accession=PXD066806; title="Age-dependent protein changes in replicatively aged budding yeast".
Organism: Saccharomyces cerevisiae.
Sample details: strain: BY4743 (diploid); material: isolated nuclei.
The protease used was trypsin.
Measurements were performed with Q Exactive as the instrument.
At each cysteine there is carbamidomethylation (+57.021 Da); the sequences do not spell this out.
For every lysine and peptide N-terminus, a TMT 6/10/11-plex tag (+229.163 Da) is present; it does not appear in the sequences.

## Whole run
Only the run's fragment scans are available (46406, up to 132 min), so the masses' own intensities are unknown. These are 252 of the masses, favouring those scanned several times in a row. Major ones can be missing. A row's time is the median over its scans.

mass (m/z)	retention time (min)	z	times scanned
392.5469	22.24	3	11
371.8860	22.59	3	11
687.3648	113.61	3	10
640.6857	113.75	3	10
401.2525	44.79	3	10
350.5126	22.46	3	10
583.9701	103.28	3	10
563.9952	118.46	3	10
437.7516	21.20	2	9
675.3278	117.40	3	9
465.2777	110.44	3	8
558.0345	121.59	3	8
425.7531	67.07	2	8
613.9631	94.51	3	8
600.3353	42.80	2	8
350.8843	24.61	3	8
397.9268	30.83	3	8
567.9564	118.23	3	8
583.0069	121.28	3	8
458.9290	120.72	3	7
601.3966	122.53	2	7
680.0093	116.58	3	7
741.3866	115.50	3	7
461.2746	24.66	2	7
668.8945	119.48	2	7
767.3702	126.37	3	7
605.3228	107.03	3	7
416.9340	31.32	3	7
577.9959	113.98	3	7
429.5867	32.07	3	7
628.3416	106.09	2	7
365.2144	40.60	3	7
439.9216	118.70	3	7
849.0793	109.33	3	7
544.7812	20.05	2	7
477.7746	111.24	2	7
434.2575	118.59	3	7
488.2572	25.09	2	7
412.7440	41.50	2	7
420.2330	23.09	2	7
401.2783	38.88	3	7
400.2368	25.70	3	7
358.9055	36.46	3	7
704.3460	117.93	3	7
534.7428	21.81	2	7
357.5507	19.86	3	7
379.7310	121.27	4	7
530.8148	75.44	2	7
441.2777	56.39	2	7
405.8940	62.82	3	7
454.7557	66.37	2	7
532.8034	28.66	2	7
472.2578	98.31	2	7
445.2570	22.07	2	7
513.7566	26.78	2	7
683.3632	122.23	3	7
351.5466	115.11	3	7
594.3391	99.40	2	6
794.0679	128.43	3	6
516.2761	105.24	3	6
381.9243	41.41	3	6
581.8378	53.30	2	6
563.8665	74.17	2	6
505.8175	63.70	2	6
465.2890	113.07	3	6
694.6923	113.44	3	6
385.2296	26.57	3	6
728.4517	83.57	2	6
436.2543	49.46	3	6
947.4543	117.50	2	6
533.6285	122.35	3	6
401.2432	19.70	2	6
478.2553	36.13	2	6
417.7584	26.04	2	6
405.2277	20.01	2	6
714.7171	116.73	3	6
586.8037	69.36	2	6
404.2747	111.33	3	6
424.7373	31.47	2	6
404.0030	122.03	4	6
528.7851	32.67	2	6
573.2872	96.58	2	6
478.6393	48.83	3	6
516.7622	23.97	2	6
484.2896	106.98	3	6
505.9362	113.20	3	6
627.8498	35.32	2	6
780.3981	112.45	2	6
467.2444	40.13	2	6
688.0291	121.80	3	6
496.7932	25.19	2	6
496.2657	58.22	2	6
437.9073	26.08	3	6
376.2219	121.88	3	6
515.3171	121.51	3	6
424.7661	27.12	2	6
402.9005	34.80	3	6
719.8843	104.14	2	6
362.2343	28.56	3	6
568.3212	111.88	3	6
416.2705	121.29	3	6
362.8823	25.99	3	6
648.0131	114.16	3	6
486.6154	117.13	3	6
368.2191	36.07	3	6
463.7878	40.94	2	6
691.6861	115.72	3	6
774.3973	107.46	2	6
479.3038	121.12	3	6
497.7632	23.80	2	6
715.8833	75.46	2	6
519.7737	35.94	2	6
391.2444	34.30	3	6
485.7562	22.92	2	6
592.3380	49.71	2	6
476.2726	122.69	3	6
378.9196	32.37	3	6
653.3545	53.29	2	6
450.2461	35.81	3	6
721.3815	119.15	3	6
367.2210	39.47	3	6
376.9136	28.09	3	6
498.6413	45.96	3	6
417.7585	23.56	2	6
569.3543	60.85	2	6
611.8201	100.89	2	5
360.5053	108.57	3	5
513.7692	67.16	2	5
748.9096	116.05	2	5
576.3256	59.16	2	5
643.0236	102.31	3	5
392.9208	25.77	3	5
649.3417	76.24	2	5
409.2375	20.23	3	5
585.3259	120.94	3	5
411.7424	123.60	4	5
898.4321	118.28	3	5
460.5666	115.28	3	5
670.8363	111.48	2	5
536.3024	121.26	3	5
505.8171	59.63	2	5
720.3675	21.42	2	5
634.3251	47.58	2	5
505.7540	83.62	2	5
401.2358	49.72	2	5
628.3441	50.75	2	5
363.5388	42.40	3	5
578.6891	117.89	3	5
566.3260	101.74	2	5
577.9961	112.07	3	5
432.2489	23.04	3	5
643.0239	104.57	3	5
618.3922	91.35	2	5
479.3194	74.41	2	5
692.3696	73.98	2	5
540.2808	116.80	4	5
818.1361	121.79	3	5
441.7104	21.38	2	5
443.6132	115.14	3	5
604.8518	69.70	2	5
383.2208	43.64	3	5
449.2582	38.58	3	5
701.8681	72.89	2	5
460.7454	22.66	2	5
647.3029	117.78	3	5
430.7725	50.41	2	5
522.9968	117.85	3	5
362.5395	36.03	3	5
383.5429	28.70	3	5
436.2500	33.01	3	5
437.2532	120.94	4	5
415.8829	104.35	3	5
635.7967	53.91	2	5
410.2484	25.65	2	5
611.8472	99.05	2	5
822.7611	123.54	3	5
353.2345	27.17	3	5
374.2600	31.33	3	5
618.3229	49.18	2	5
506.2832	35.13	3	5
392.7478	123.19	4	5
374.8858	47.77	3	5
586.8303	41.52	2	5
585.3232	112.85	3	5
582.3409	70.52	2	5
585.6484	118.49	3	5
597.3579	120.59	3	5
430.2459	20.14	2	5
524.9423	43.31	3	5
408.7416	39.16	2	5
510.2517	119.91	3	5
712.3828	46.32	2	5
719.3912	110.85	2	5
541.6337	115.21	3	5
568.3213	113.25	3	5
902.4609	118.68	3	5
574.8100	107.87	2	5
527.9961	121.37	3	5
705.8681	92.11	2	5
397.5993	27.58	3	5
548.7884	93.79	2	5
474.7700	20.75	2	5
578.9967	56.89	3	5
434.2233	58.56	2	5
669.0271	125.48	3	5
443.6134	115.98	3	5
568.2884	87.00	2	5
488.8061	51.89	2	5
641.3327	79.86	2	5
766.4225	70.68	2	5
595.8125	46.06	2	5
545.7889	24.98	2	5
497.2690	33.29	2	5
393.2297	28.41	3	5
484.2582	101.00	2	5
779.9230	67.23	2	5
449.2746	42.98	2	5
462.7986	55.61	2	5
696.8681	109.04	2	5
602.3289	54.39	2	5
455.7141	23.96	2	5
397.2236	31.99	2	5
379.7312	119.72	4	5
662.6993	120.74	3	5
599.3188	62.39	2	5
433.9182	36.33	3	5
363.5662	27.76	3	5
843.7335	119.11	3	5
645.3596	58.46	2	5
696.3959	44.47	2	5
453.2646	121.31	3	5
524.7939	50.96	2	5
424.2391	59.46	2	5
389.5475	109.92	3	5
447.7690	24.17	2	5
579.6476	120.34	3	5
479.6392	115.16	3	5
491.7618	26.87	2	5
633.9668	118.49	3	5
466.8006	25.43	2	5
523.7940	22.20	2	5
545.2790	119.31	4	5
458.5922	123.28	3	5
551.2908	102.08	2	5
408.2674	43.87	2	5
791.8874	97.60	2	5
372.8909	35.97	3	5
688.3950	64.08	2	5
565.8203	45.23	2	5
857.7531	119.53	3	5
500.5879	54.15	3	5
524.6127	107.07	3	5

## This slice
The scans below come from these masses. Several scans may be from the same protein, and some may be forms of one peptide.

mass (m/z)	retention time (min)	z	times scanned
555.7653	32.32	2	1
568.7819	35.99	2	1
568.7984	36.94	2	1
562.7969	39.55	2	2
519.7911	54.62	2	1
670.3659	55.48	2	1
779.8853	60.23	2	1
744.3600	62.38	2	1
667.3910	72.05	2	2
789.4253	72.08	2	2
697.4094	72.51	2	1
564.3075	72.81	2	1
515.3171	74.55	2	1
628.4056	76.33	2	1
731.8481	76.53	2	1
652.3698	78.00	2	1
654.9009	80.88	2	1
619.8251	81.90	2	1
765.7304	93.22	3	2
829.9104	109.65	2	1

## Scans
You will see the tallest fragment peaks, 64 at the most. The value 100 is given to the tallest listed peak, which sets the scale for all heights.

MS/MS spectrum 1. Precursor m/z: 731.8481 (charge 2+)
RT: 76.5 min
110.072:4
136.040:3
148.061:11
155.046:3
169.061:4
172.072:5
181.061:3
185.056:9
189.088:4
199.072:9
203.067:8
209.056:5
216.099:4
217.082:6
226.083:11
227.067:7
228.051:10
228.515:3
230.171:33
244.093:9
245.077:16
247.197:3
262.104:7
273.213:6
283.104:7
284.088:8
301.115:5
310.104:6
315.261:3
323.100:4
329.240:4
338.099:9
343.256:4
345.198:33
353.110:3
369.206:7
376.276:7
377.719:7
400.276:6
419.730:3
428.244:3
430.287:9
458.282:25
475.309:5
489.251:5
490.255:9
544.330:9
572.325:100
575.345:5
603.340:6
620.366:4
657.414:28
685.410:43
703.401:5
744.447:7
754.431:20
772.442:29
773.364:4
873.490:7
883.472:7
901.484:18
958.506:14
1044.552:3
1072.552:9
Sequences that fit:
1. DINLSEGNENE (firm, 99%)
Ion assignments: 572.325: b3 | 685.410: b4 | 230.171: cleaved tag | 345.198: b1 | 772.442: b5 | 657.414: a4 | 458.282: b2 | 754.431: b5-H2O | 901.484: b6 | 245.077: y2-NH3 | 958.506: b7 | 148.061: y1 | 544.330: a3 | 430.287: a2 | 1072.552: b8 | 244.093: y2-H2O | 199.072: int. SE-H2O | 744.447: a5 | 883.472: b6-H2O | 262.104: y2 | 873.490: a6 | 283.104: int. EGN-H2O | 217.082: int. SE | 172.072: int. GN | 301.115: int. EGN | 189.088: int. SE-CO | 1044.552: a8

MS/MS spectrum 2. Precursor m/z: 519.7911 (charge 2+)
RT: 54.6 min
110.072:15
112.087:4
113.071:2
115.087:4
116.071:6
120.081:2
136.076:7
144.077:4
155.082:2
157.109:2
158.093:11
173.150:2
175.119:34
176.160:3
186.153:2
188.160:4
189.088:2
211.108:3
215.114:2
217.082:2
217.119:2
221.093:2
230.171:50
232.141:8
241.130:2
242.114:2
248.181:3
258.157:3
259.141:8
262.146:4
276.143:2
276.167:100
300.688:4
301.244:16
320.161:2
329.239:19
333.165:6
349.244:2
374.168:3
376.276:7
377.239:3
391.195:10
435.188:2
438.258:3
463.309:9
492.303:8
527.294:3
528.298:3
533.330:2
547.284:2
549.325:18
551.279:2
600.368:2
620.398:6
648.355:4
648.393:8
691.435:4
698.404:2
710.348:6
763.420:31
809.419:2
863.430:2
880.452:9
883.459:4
Sequences that fit: not identified

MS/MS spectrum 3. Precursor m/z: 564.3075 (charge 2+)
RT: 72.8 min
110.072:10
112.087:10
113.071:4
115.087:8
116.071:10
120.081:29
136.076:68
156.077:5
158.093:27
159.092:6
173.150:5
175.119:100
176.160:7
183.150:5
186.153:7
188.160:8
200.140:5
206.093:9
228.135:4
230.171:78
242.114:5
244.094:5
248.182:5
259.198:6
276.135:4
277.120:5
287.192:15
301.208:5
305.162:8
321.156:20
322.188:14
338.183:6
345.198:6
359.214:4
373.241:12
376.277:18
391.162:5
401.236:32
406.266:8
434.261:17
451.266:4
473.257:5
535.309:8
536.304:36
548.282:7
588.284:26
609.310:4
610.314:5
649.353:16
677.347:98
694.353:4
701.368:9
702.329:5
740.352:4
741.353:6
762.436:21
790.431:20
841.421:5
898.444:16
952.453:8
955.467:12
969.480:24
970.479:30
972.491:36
Sequences that fit:
1. GFENIYR (good, 95%)
Ion assignments: 175.119: y1 | 677.347: b4 | 230.171: cleaved tag | 136.076: imm Y | 120.081: imm F | 158.093: y1-NH3 | 762.436: a5 | 321.156: y2-NH3 | 790.431: b5 | 434.261: b2 | 649.353: a4 | 287.192: b1 | 112.087: imm R-NH3 | 535.309: a3 | 406.266: a2 | 548.282: y4-NH3 | 338.183: y2 | 259.198: a1 | 841.421: y6 | 244.094: int. EN | 277.120: int. FE | 200.140: int. NI-CO | 391.162: int. FEN | 451.266: y3 | 228.135: int. NI | 694.353: y5

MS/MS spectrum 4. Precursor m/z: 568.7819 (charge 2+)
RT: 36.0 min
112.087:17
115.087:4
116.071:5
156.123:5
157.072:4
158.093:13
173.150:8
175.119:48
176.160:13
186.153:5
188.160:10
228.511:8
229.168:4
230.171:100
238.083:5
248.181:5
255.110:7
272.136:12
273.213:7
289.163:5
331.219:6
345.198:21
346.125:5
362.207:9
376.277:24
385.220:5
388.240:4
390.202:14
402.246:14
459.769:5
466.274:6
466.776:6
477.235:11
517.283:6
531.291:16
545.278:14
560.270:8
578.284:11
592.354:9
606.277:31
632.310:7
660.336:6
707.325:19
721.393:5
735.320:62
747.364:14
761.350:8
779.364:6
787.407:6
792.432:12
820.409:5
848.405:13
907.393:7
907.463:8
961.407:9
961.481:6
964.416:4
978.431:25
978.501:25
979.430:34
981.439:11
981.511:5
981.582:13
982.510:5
Sequences that fit:
1. CSEELNR (firm, 99%)
Ion assignments: 230.171: cleaved tag | 735.320: b4 | 175.119: y1 | 606.277: b3 | 707.325: a4 | 112.087: imm R-NH3 | 531.291: y4 | 390.202: b1 | 747.364: y6 | 402.246: y3 | 848.405: b5 | 158.093: y1-NH3 | 272.136: y2-NH3 | 578.284: a3 | 477.235: b2 | 362.207: a1 | 560.270: precursor-NH3++ | 660.336: y5 | 289.163: y2 | 385.220: y3-NH3 | 346.125: int. SEE | 820.409: a5

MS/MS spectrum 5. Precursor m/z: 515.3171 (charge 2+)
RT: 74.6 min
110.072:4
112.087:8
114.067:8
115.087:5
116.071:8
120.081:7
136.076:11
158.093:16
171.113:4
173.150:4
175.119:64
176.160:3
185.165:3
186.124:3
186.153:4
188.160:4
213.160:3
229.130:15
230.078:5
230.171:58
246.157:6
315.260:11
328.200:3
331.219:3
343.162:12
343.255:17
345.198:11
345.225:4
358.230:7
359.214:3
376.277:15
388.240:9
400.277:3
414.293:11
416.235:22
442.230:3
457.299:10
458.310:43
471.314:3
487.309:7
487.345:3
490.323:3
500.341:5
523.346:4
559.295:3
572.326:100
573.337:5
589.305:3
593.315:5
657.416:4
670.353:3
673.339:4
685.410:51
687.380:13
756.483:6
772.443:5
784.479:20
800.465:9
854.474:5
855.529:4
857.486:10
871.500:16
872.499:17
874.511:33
Sequences that fit:
1. LNDLVAR (firm, 99%)
Ion assignments: 572.326: b3 | 175.119: y1 | 230.171: cleaved tag | 685.410: b4 | 458.310: y4 | 784.479: b5 | 343.255: b1 | 158.093: y1-NH3 | 229.130: y2-NH3 | 687.380: y6 | 343.162: int. NDL | 315.260: a1 | 457.299: b2 | 112.087: imm R-NH3 | 246.157: y2 | 756.483: a5 | 573.337: y5 | 230.078: int. ND | 657.416: a4 | 345.225: y3 | 171.113: int. VA | 328.200: y3-NH3 | 670.353: y6-NH3 | 185.165: int. LV-CO | 213.160: int. LV | 442.230: int. NDLV

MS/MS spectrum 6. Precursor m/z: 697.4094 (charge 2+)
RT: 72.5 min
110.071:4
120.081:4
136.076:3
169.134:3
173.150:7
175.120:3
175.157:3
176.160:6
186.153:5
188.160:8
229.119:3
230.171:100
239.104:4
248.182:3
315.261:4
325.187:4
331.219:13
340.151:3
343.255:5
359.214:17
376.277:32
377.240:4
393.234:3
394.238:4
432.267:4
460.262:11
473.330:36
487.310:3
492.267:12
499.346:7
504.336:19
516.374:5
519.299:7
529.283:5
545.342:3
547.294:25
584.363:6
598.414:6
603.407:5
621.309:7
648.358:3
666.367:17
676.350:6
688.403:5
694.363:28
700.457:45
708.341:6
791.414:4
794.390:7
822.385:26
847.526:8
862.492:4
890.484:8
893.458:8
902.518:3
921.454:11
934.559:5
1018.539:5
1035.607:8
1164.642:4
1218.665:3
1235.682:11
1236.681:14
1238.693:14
Sequences that fit:
1. ETSFPVQK (firm, 99%)
Ion assignments: 230.171: cleaved tag | 700.457: y4 | 376.277: y1 | 694.363: b4 | 547.294: b3 | 504.336: y2 | 359.214: b1 | 666.367: a4 | 331.219: a1 | 460.262: b2 | 847.526: y5 | 890.484: b6 | 1035.607: y7 | 519.299: a3 | 676.350: b4-H2O | 1018.539: b7 | 688.403: precursor-H2O++ | 529.283: b3-H2O | 934.559: y6 | 603.407: y3 | 862.492: a6 | 432.267: a2 | 791.414: b5 | 120.081: imm F | 325.187: int. PVQ | 487.310: y2-NH3

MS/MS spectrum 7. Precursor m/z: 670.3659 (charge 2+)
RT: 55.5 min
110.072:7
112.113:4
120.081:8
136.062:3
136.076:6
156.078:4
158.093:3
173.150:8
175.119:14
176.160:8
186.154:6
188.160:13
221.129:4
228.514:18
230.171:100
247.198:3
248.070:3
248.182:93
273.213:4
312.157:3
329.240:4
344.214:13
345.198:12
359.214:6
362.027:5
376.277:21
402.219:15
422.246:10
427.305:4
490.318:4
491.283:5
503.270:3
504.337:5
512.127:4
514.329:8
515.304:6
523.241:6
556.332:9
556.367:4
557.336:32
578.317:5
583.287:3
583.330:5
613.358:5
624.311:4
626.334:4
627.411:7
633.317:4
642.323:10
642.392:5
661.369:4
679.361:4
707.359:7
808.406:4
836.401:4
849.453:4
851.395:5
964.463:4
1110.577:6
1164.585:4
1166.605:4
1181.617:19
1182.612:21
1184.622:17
Sequences that fit:
1. NFSEEQK (fair, 70%)
Ion assignments: 230.171: cleaved tag | 376.277: y1 | 344.214: b1 | 120.081: imm F | 707.359: b4 | 578.317: b3 | 504.337: y2 | 491.283: b2 | 661.369: precursor-H2O++ | 808.406: a5 | 836.401: b5 | 679.361: a4 | 964.463: b6 | 849.453: y5

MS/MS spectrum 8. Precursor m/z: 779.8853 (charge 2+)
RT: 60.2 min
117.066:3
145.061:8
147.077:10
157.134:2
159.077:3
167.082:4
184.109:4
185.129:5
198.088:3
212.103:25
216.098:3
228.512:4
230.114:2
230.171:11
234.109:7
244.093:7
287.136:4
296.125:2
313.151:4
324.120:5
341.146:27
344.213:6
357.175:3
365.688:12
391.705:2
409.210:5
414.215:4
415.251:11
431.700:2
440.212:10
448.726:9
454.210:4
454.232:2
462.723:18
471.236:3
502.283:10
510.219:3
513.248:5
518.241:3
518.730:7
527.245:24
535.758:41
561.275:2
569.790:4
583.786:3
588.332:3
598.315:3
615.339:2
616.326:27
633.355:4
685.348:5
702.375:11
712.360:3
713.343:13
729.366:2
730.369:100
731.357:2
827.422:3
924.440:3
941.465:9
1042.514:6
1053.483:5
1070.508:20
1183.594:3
Sequences that fit:
1. NASNNPNELAASGA (firm, 99%)
Ion assignments: 730.369: b5 | 341.146: int. PNE | 616.326: b4 | 212.103: int. NP | 1070.508: b8 | 713.343: b5-NH3 | 415.251: b2 | 702.375: a5 | 230.171: cleaved tag | 502.283: b3 | 147.077: y2 | 941.465: b7 | 145.061: int. SG | 234.109: y3 | 244.093: int. NE | 1042.514: a8 | 344.213: b1 | 1053.483: b8-NH3 | 185.129: int. LA | 184.109: int. NP-CO | 287.136: y4-H2O | 1183.594: b9 | 159.077: int. AS | 117.066: int. SG-CO | 216.098: y3-H2O | 588.332: a4 | 924.440: b7-NH3 | 598.315: b4-H2O | 357.175: int. NEL | 712.360: b5-H2O | 827.422: b6 | 157.134: int. LA-CO | 454.232: int. PNEL | 230.114: int. AAS

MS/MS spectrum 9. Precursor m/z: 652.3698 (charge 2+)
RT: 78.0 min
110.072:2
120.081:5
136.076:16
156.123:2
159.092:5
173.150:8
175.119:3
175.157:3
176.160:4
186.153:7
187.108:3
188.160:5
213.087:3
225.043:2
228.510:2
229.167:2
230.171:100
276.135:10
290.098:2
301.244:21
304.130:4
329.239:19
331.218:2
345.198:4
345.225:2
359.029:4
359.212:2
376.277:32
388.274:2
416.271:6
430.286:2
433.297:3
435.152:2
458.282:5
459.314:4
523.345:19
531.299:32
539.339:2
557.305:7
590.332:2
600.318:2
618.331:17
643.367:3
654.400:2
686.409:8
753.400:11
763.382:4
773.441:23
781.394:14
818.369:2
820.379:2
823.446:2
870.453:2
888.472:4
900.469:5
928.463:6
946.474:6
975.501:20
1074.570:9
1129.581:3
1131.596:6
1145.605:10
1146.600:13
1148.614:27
Sequences that fit:
1. VSDSYFK (firm, 99%)
Ion assignments: 230.171: cleaved tag | 531.299: b3 | 376.277: y1 | 773.441: y4 | 301.244: a1 | 975.501: y6 | 523.345: y2 | 329.239: b1 | 618.331: b4 | 136.076: imm Y | 781.394: b5 | 753.400: a5 | 686.409: y3 | 928.463: b6 | 416.271: b2 | 900.469: a6 | 120.081: imm F | 763.382: b5-H2O | 888.472: y5 | 643.367: precursor-H2O++ | 590.332: a4 | 290.098: int. SDS | 388.274: a2 | 600.318: b4-H2O | 870.453: y5-H2O

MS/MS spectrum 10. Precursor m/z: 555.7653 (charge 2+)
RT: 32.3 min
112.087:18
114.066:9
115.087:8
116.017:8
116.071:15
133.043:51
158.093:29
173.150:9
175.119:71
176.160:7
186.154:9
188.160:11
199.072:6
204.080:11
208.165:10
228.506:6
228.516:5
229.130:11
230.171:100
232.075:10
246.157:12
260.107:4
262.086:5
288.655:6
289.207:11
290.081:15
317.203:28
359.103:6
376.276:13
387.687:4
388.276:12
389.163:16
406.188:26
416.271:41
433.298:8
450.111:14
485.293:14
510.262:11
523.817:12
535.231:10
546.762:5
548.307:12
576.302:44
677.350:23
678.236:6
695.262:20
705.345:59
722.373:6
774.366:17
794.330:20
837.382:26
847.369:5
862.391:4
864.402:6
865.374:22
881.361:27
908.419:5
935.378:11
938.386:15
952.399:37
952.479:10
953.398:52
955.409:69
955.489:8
Sequences that fit:
1. SVCECAR (firm, 99%)
Ion assignments: 230.171: cleaved tag | 175.119: y1 | 705.345: b4 | 133.043: imm C(cam) | 576.302: b3 | 416.271: b2 | 158.093: y1-NH3 | 317.203: b1 | 837.382: a5 | 406.188: y3 | 677.350: a4 | 865.374: b5 | 695.262: y5 | 794.330: y6 | 112.087: imm R-NH3 | 389.163: y3-NH3 | 450.111: int. CEC | 388.276: a2 | 246.157: y2 | 548.307: a3 | 289.207: a1 | 229.130: y2-NH3 | 535.231: y4 | 678.236: y5-NH3 | 847.369: b5-H2O | 546.762: precursor-H2O++

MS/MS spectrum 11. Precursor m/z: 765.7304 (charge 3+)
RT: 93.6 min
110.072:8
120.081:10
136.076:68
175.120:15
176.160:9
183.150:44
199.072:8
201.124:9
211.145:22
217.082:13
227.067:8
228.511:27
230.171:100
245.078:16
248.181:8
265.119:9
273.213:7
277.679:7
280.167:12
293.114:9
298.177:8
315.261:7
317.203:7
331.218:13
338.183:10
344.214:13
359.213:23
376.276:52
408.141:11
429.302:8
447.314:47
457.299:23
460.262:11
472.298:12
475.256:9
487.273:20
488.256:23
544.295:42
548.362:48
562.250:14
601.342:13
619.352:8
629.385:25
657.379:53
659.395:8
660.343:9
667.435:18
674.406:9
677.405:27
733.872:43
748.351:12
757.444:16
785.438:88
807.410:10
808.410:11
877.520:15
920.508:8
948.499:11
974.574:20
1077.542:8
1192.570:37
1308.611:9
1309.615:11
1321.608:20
Sequences that fit:
1. EQGLQYEDEPLSETAK (firm, 99%)
Ion assignments: 230.171: cleaved tag | 785.438: b5 | 136.076: imm Y | 657.379: b4 | 376.276: y1 | 548.362: y3 | 447.314: y2 | 183.150: int. PL-CO | 544.295: b3 | 1192.570: b8 | 677.405: y4 | 629.385: a4 | 359.213: b1 | 211.145: int. PL | 1321.608: b9 | 487.273: b2 | 974.574: y7 | 245.078: int. ED | 757.444: a5 | 877.520: y6 | 331.218: a1 | 217.082: int. SE | 280.167: int. PLS-H2O | 408.141: int. YED | 948.499: b6 | 265.119: int. YE-CO | 293.114: int. YE | 201.124: int. LS | 227.067: int. ED-H2O | 199.072: int. SE-H2O | 920.508: a6 | 429.302: y2-H2O | 659.395: y4-H2O | 1077.542: b7 | 298.177: int. PLS

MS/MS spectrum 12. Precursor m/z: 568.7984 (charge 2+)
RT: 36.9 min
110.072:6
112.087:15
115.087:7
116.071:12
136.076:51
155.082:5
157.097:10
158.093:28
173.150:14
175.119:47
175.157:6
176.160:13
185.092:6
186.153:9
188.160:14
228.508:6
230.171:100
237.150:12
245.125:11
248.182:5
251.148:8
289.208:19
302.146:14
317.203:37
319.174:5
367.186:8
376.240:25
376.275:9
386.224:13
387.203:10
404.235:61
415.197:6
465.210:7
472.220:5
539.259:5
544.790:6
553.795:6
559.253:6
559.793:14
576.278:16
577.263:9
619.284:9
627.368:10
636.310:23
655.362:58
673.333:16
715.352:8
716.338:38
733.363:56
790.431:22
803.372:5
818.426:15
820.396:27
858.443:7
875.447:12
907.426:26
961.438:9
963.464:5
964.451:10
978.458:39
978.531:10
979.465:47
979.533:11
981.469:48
Sequences that fit:
1. SSPPGYGSR (firm, 99%)
Ion assignments: 230.171: cleaved tag | 404.235: b2 | 655.362: b5 | 733.363: y7 | 136.076: imm Y | 175.119: y1 | 716.338: y7-NH3 | 317.203: b1 | 158.093: y1-NH3 | 820.396: y8 | 376.240: a2 | 636.310: y6 | 790.431: a6 | 289.208: a1 | 112.087: imm R-NH3 | 818.426: b6 | 559.793: precursor-H2O++ | 302.146: y3-NH3 | 386.224: b2-H2O | 875.447: b7 | 245.125: y2-NH3 | 157.097: int. SP-CO | 627.368: a5 | 619.284: y6-NH3 | 715.352: y7-H2O | 367.186: y7++ | 465.210: y4-NH3 | 185.092: int. SP | 415.197: int. PPGY | 559.253: int. PPGYGS | 803.372: y8-NH3 | 539.259: y5 | 319.174: y3 | 472.220: int. PPGYG | 155.082: int. PG

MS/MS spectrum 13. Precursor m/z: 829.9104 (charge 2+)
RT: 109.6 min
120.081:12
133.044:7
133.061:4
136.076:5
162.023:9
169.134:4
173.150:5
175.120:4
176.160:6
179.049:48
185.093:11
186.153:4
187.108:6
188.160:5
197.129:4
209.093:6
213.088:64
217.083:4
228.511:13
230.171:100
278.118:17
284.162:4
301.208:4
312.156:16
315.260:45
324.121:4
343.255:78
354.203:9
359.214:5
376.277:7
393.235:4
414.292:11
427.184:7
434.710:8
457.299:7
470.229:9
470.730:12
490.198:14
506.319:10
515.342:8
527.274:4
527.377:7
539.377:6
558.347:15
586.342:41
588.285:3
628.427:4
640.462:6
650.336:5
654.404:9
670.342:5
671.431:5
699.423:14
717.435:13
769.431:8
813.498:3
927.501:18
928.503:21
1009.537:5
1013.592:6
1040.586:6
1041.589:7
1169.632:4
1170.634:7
Sequences that fit:
1. IPVDDTGLEPDVC (firm, 99%)
Ion assignments: 230.171: cleaved tag | 343.255: b1 | 179.049: y1 | 315.260: a1 | 928.503: b7 M+1 | 927.501: b7 | 278.118: y2 | 312.156: int. PVD | 490.198: y4 | 654.404: b4 | 769.431: b5 | 133.044: imm C(cam) | 1041.589: b8 M+1 | 427.184: int. PVDD | 1040.586: b8 | 539.377: b3 | 1169.632: b9

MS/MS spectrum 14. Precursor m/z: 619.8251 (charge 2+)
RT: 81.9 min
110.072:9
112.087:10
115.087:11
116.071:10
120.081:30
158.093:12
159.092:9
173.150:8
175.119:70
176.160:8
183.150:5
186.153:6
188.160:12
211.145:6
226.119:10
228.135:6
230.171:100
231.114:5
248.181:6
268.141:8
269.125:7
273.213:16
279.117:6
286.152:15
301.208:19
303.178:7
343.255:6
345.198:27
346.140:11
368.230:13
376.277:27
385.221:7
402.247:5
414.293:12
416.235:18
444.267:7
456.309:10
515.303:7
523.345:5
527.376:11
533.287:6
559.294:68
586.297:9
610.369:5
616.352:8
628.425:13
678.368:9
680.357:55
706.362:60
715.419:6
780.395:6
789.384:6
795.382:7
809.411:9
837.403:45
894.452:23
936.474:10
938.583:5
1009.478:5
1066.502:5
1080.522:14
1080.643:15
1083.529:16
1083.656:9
Sequences that fit:
1. DVDFMVQR (firm, 99%)
Ion assignments: 230.171: cleaved tag | 175.119: y1 | 559.294: b3 | 706.362: b4 | 680.357: y5 | 837.403: b5 | 120.081: imm F | 345.198: b1 | 894.452: y7 | 286.152: y2-NH3 | 158.093: y1-NH3 | 936.474: b6 | 112.087: imm R-NH3 | 678.368: a4 | 809.411: a5 | 444.267: b2 | 795.382: y6 | 385.221: y3-NH3 | 303.178: y2 | 279.117: int. FM | 533.287: y4 | 228.135: int. VQ | 402.247: y3 | 231.114: int. MV

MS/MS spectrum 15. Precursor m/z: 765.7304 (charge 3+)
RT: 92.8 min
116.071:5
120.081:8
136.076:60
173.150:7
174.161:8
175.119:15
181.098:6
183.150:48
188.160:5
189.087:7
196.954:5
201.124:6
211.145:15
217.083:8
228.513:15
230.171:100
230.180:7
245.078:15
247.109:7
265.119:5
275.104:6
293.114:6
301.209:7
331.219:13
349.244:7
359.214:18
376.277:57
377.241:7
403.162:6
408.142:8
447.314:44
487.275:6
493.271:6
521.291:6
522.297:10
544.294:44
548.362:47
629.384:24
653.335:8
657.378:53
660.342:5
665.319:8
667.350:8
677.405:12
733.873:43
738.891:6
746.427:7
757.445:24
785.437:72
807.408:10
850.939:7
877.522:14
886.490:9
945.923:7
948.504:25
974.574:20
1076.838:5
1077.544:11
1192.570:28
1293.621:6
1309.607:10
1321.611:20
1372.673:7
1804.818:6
The same precursor as scan 11. The peaks in common include that scan's b8, b9, y1, y2, y3, y4, y6 and y7.
Sequences that fit:
1. EQGLQYEDEPLSETAK (firm, 99%)
Ion assignments: 230.171: cleaved tag | 785.437: b5 | 136.076: imm Y | 376.277: y1 | 657.378: b4 | 183.150: int. PL-CO | 548.362: y3 | 544.294: b3 | 447.314: y2 | 1192.570: b8 | 948.504: b6 | 757.445: a5 | 629.384: a4 | 974.574: y7 | 1321.611: b9 | 359.214: b1 | 211.145: int. PL | 245.078: int. ED | 877.522: y6 | 331.219: a1 | 677.405: y4 | 1077.544: b7 | 217.083: int. SE | 408.142: int. YED | 746.427: y5-H2O | 189.087: int. SE-CO | 1293.621: a9 | 487.275: b2 | 293.114: int. YE | 275.104: int. YE-H2O | 201.124: int. LS | 265.119: int. YE-CO

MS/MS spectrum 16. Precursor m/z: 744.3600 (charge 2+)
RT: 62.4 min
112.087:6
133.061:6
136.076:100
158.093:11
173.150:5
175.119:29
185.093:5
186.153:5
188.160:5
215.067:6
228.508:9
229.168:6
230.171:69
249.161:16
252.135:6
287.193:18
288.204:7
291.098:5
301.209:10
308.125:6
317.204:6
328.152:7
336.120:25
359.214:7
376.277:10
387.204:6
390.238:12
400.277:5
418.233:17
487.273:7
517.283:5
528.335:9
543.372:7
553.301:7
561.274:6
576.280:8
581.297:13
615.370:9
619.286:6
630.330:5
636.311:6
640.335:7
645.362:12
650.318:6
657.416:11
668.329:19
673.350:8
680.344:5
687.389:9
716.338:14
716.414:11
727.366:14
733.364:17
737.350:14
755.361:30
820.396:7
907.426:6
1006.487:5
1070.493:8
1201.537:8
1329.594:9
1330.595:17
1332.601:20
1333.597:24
Against scan 12, the neutral mass is about 351.12 Da heavier. Shared peaks include scan 12's y1, y6, y7 and y8. Moved by the same mass: scan 12's b1 to 668.329 (b4 here), b2 to 755.361 (b5 here), b5 to 1006.487 (b8 here).
Sequences that fit:
1. GMYSSPPGYGSR (firm, 99%)
Ion assignments: 136.076: imm Y | 230.171: cleaved tag | 755.361: b5 | 175.119: y1 | 668.329: b4 | 287.193: b1 | 733.364: y7 | 418.233: b2 | 716.338: y7-NH3 | 737.350: b5-H2O | 727.366: a5 | 581.297: b3 | 390.238: a2 | 158.093: y1-NH3 | 1070.493: y10 | 1201.537: y11 | 640.335: a4 | 553.301: a3 | 820.396: y8 | 619.286: y6-NH3 | 636.311: y6 | 252.135: int. PPG | 112.087: imm R-NH3 | 907.426: y9 | 650.318: b4-H2O | 308.125: int. YGS | 185.093: int. SP | 1006.487: b8

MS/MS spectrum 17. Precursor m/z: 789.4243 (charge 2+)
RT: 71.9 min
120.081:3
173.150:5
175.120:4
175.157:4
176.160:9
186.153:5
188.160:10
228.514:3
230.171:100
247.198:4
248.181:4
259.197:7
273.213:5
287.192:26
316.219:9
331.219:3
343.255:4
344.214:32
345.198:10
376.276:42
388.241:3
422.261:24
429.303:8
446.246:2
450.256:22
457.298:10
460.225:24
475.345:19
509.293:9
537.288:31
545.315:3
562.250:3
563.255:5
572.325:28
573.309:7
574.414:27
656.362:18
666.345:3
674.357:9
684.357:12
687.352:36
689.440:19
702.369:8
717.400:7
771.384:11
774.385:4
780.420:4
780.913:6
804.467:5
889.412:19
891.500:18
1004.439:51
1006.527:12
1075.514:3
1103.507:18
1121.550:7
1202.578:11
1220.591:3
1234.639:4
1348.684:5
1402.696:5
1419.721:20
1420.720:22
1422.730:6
Sequences that fit:
1. NLDDSDDVVK (firm, 99%)
Ion assignments: 230.171: cleaved tag | 1004.439: b7 | 376.276: y1 | 687.352: b4 | 344.214: b1 | 572.325: b3 | 574.414: y3 | 475.345: y2 | 889.412: b6 | 689.440: y4 | 1103.507: b8 | 891.500: y6 | 1006.527: y7 | 1202.578: b9 | 457.298: b2 | 316.219: a1 | 429.303: a2 | 1121.550: y8 | 780.913: precursor-NH3++ | 804.467: y5 | 1234.639: y9 | 780.420: precursor-H2O++ | 774.385: b5 | 1075.514: a8

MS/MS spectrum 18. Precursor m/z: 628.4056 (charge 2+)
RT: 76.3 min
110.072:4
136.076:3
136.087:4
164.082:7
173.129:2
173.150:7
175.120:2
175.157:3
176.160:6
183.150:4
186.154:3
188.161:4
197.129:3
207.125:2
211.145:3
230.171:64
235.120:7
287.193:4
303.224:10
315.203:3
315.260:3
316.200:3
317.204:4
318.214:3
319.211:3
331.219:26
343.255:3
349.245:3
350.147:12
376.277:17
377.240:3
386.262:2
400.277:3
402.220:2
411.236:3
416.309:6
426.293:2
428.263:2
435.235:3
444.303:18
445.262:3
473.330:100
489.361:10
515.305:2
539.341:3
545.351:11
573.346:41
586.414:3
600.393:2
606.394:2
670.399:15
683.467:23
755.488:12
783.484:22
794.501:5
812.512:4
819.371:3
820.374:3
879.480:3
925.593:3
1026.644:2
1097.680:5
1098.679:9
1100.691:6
Sequences that fit:
1. TLEPIPK (firm, 99%)
Ion assignments: 473.330: y2 | 230.171: cleaved tag | 573.346: b3 | 331.219: b1 | 683.467: y4 | 783.484: b5 | 444.303: b2 | 376.277: y1 | 670.399: b4 | 755.488: a5 | 545.351: a3 | 303.224: a1 | 416.309: a2 | 794.501: y5-H2O | 183.150: int. PI-CO | 812.512: y5 | 925.593: y6 | 586.414: y3 | 211.145: int. PI | 426.293: b2-H2O

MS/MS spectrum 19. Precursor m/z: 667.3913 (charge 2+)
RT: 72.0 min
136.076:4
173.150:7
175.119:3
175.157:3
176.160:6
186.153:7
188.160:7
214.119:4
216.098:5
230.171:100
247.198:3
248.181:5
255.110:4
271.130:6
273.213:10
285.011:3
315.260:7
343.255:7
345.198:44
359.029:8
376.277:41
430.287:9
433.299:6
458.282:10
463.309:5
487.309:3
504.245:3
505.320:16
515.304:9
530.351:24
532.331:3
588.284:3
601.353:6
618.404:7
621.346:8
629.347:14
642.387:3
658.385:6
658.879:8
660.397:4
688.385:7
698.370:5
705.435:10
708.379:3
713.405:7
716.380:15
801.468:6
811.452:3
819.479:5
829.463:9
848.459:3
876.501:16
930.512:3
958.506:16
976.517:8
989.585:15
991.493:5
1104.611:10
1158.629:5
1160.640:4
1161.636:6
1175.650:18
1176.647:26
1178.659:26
Sequences that fit:
1. DLGNSLEK (firm, 99%)
Ion assignments: 230.171: cleaved tag | 345.198: b1 | 376.277: y1 | 505.320: y2 | 876.501: y6 | 958.506: b7 | 716.380: b5 | 989.585: y7 | 629.347: b4 | 705.435: y4 | 458.282: b2 | 430.287: a2 | 829.463: b6 | 515.304: b3 | 658.879: precursor-NH3++ | 618.404: y3 | 688.385: a5 | 801.468: y5-H2O | 658.385: precursor-H2O++ | 601.353: a4 | 819.479: y5 | 698.370: b5-H2O | 487.309: a3 | 930.512: a7 | 811.452: b6-H2O
Probably co-isolated: IYDSYSK, charge 2, m/z 667.38; its peaks: 463.309: y2 | 621.346: b3 | 708.379: b4 | 713.405: y4 | 991.493: y6

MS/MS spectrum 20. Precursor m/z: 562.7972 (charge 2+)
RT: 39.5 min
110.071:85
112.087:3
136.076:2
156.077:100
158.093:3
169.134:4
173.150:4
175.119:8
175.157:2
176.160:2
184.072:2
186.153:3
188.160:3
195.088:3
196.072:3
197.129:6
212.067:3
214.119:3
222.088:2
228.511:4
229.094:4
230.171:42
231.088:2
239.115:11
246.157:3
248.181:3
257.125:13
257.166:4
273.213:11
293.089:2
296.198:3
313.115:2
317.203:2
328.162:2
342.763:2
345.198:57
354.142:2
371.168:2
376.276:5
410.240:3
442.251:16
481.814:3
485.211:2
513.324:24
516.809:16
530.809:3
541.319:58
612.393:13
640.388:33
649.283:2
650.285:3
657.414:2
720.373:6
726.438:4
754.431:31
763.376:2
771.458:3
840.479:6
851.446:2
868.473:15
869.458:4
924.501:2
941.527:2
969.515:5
Sequences that fit:
1. DPVVNNTH (firm, 99%)
Ion assignments: 156.077: y1 | 110.071: imm H | 541.319: b3 | 345.198: b1 | 230.171: cleaved tag | 640.388: b4 | 754.431: b5 | 513.324: a3 | 442.251: b2 | 868.473: b6 | 257.125: y2 | 612.393: a4 | 239.115: y2-H2O | 197.129: int. PV | 840.479: a6 | 969.515: b7 | 229.094: int. NN | 169.134: int. PV-CO | 726.438: a5 | 214.119: int. VN | 296.198: int. PVV | 410.240: int. PVVN | 371.168: y3 | 851.446: b6-NH3 | 317.203: a1 | 354.142: y3-NH3 | 328.162: int. VNN | 941.527: a7 | 763.376: y7-NH3 | 485.211: y4

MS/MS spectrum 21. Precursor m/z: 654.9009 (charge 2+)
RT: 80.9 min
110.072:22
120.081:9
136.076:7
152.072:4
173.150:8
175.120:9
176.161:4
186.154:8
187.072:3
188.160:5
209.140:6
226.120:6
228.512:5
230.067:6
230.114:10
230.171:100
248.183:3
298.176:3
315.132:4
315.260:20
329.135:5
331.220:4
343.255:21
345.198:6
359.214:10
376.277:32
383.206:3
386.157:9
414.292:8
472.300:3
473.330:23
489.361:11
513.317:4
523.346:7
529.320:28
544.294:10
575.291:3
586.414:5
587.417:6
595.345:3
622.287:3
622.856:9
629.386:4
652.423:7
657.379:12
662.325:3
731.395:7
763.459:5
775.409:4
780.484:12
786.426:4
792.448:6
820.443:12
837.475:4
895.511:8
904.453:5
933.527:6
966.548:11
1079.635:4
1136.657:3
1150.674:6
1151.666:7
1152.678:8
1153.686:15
Sequences that fit:
1. IADQYLK (firm, 99%)
Ion assignments: 230.171: cleaved tag | 376.277: y1 | 529.320: b3 | 343.255: b1 | 315.260: a1 | 657.379: b4 | 780.484: y4 | 820.443: b5 | 966.548: y6 | 489.361: y2 | 414.292: b2 | 895.511: y5 | 652.423: y3 | 136.076: imm Y | 792.448: a5 | 933.527: b6 | 763.459: y4-NH3 | 629.386: a4 | 315.132: int. ADQ

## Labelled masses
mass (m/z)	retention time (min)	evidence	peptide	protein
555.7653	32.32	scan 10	SVCECAR	GCD7
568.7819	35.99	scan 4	CSEELNR	URA8
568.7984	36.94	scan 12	SSPPGYGSR	AAT1
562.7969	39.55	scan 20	DPVVNNTH	PHO86
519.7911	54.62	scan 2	unlabelled	-
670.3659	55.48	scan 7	NFSEEQK (uncertain)	SSZ1, if the peptide is right
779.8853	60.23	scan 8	NASNNPNELAASGA	SSZ1
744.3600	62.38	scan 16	GMYSSPPGYGSR	AAT1
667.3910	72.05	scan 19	DLGNSLEK	GCD7
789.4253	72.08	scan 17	NLDDSDDVVK	URA8
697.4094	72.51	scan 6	ETSFPVQK	SSZ1
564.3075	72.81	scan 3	GFENIYR	AAT1
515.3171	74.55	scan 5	LNDLVAR	PHO86
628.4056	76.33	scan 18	TLEPIPK	SSZ1
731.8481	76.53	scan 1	DINLSEGNENE	URA8
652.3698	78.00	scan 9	VSDSYFK	PHO86
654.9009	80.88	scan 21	IADQYLK	CBP3
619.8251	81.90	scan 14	DVDFMVQR	AAT1
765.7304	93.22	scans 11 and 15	EQGLQYEDEPLSETAK	CBP3
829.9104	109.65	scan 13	IPVDDTGLEPDVC	URA8

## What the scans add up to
- Scans 1, 4, 13 and 17: 4 peptides of CTP synthase 2 (URA8, P38627). These scans cover residues 131-143, 216-222, 296-305 and 568-578 of its 578 residues.
- Scans 3, 12, 14 and 16: 4 peptides of Aspartate aminotransferase, mitochondrial (AAT1, Q01802). These scans cover residues 166-172, 334-345 and 363-370 of its 451 residues.
- Scans 5, 9 and 20: 3 peptides of Inorganic phosphate transporter PHO86 (PHO86, P46956). These scans cover residues 140-146, 165-171 and 176-183 of its 311 residues.
- Scans 6, 8 and 18: 3 peptides of Ribosome-associated complex subunit SSZ1 (SSZ1, P38788). These scans cover residues 366-379, 428-435 and 461-467 of its 538 residues. Scan 7 may belong here too.
- Scans 10 and 19: 2 peptides of Translation initiation factor eIF2B subunit beta (GCD7, P32502). These scans cover residues 69-76 and 280-286 of its 381 residues.
- Scans 11, 15 and 21: 2 peptides of Protein CBP3, mitochondrial (CBP3, P21560). These scans cover residues 126-141 and 209-215 of its 335 residues.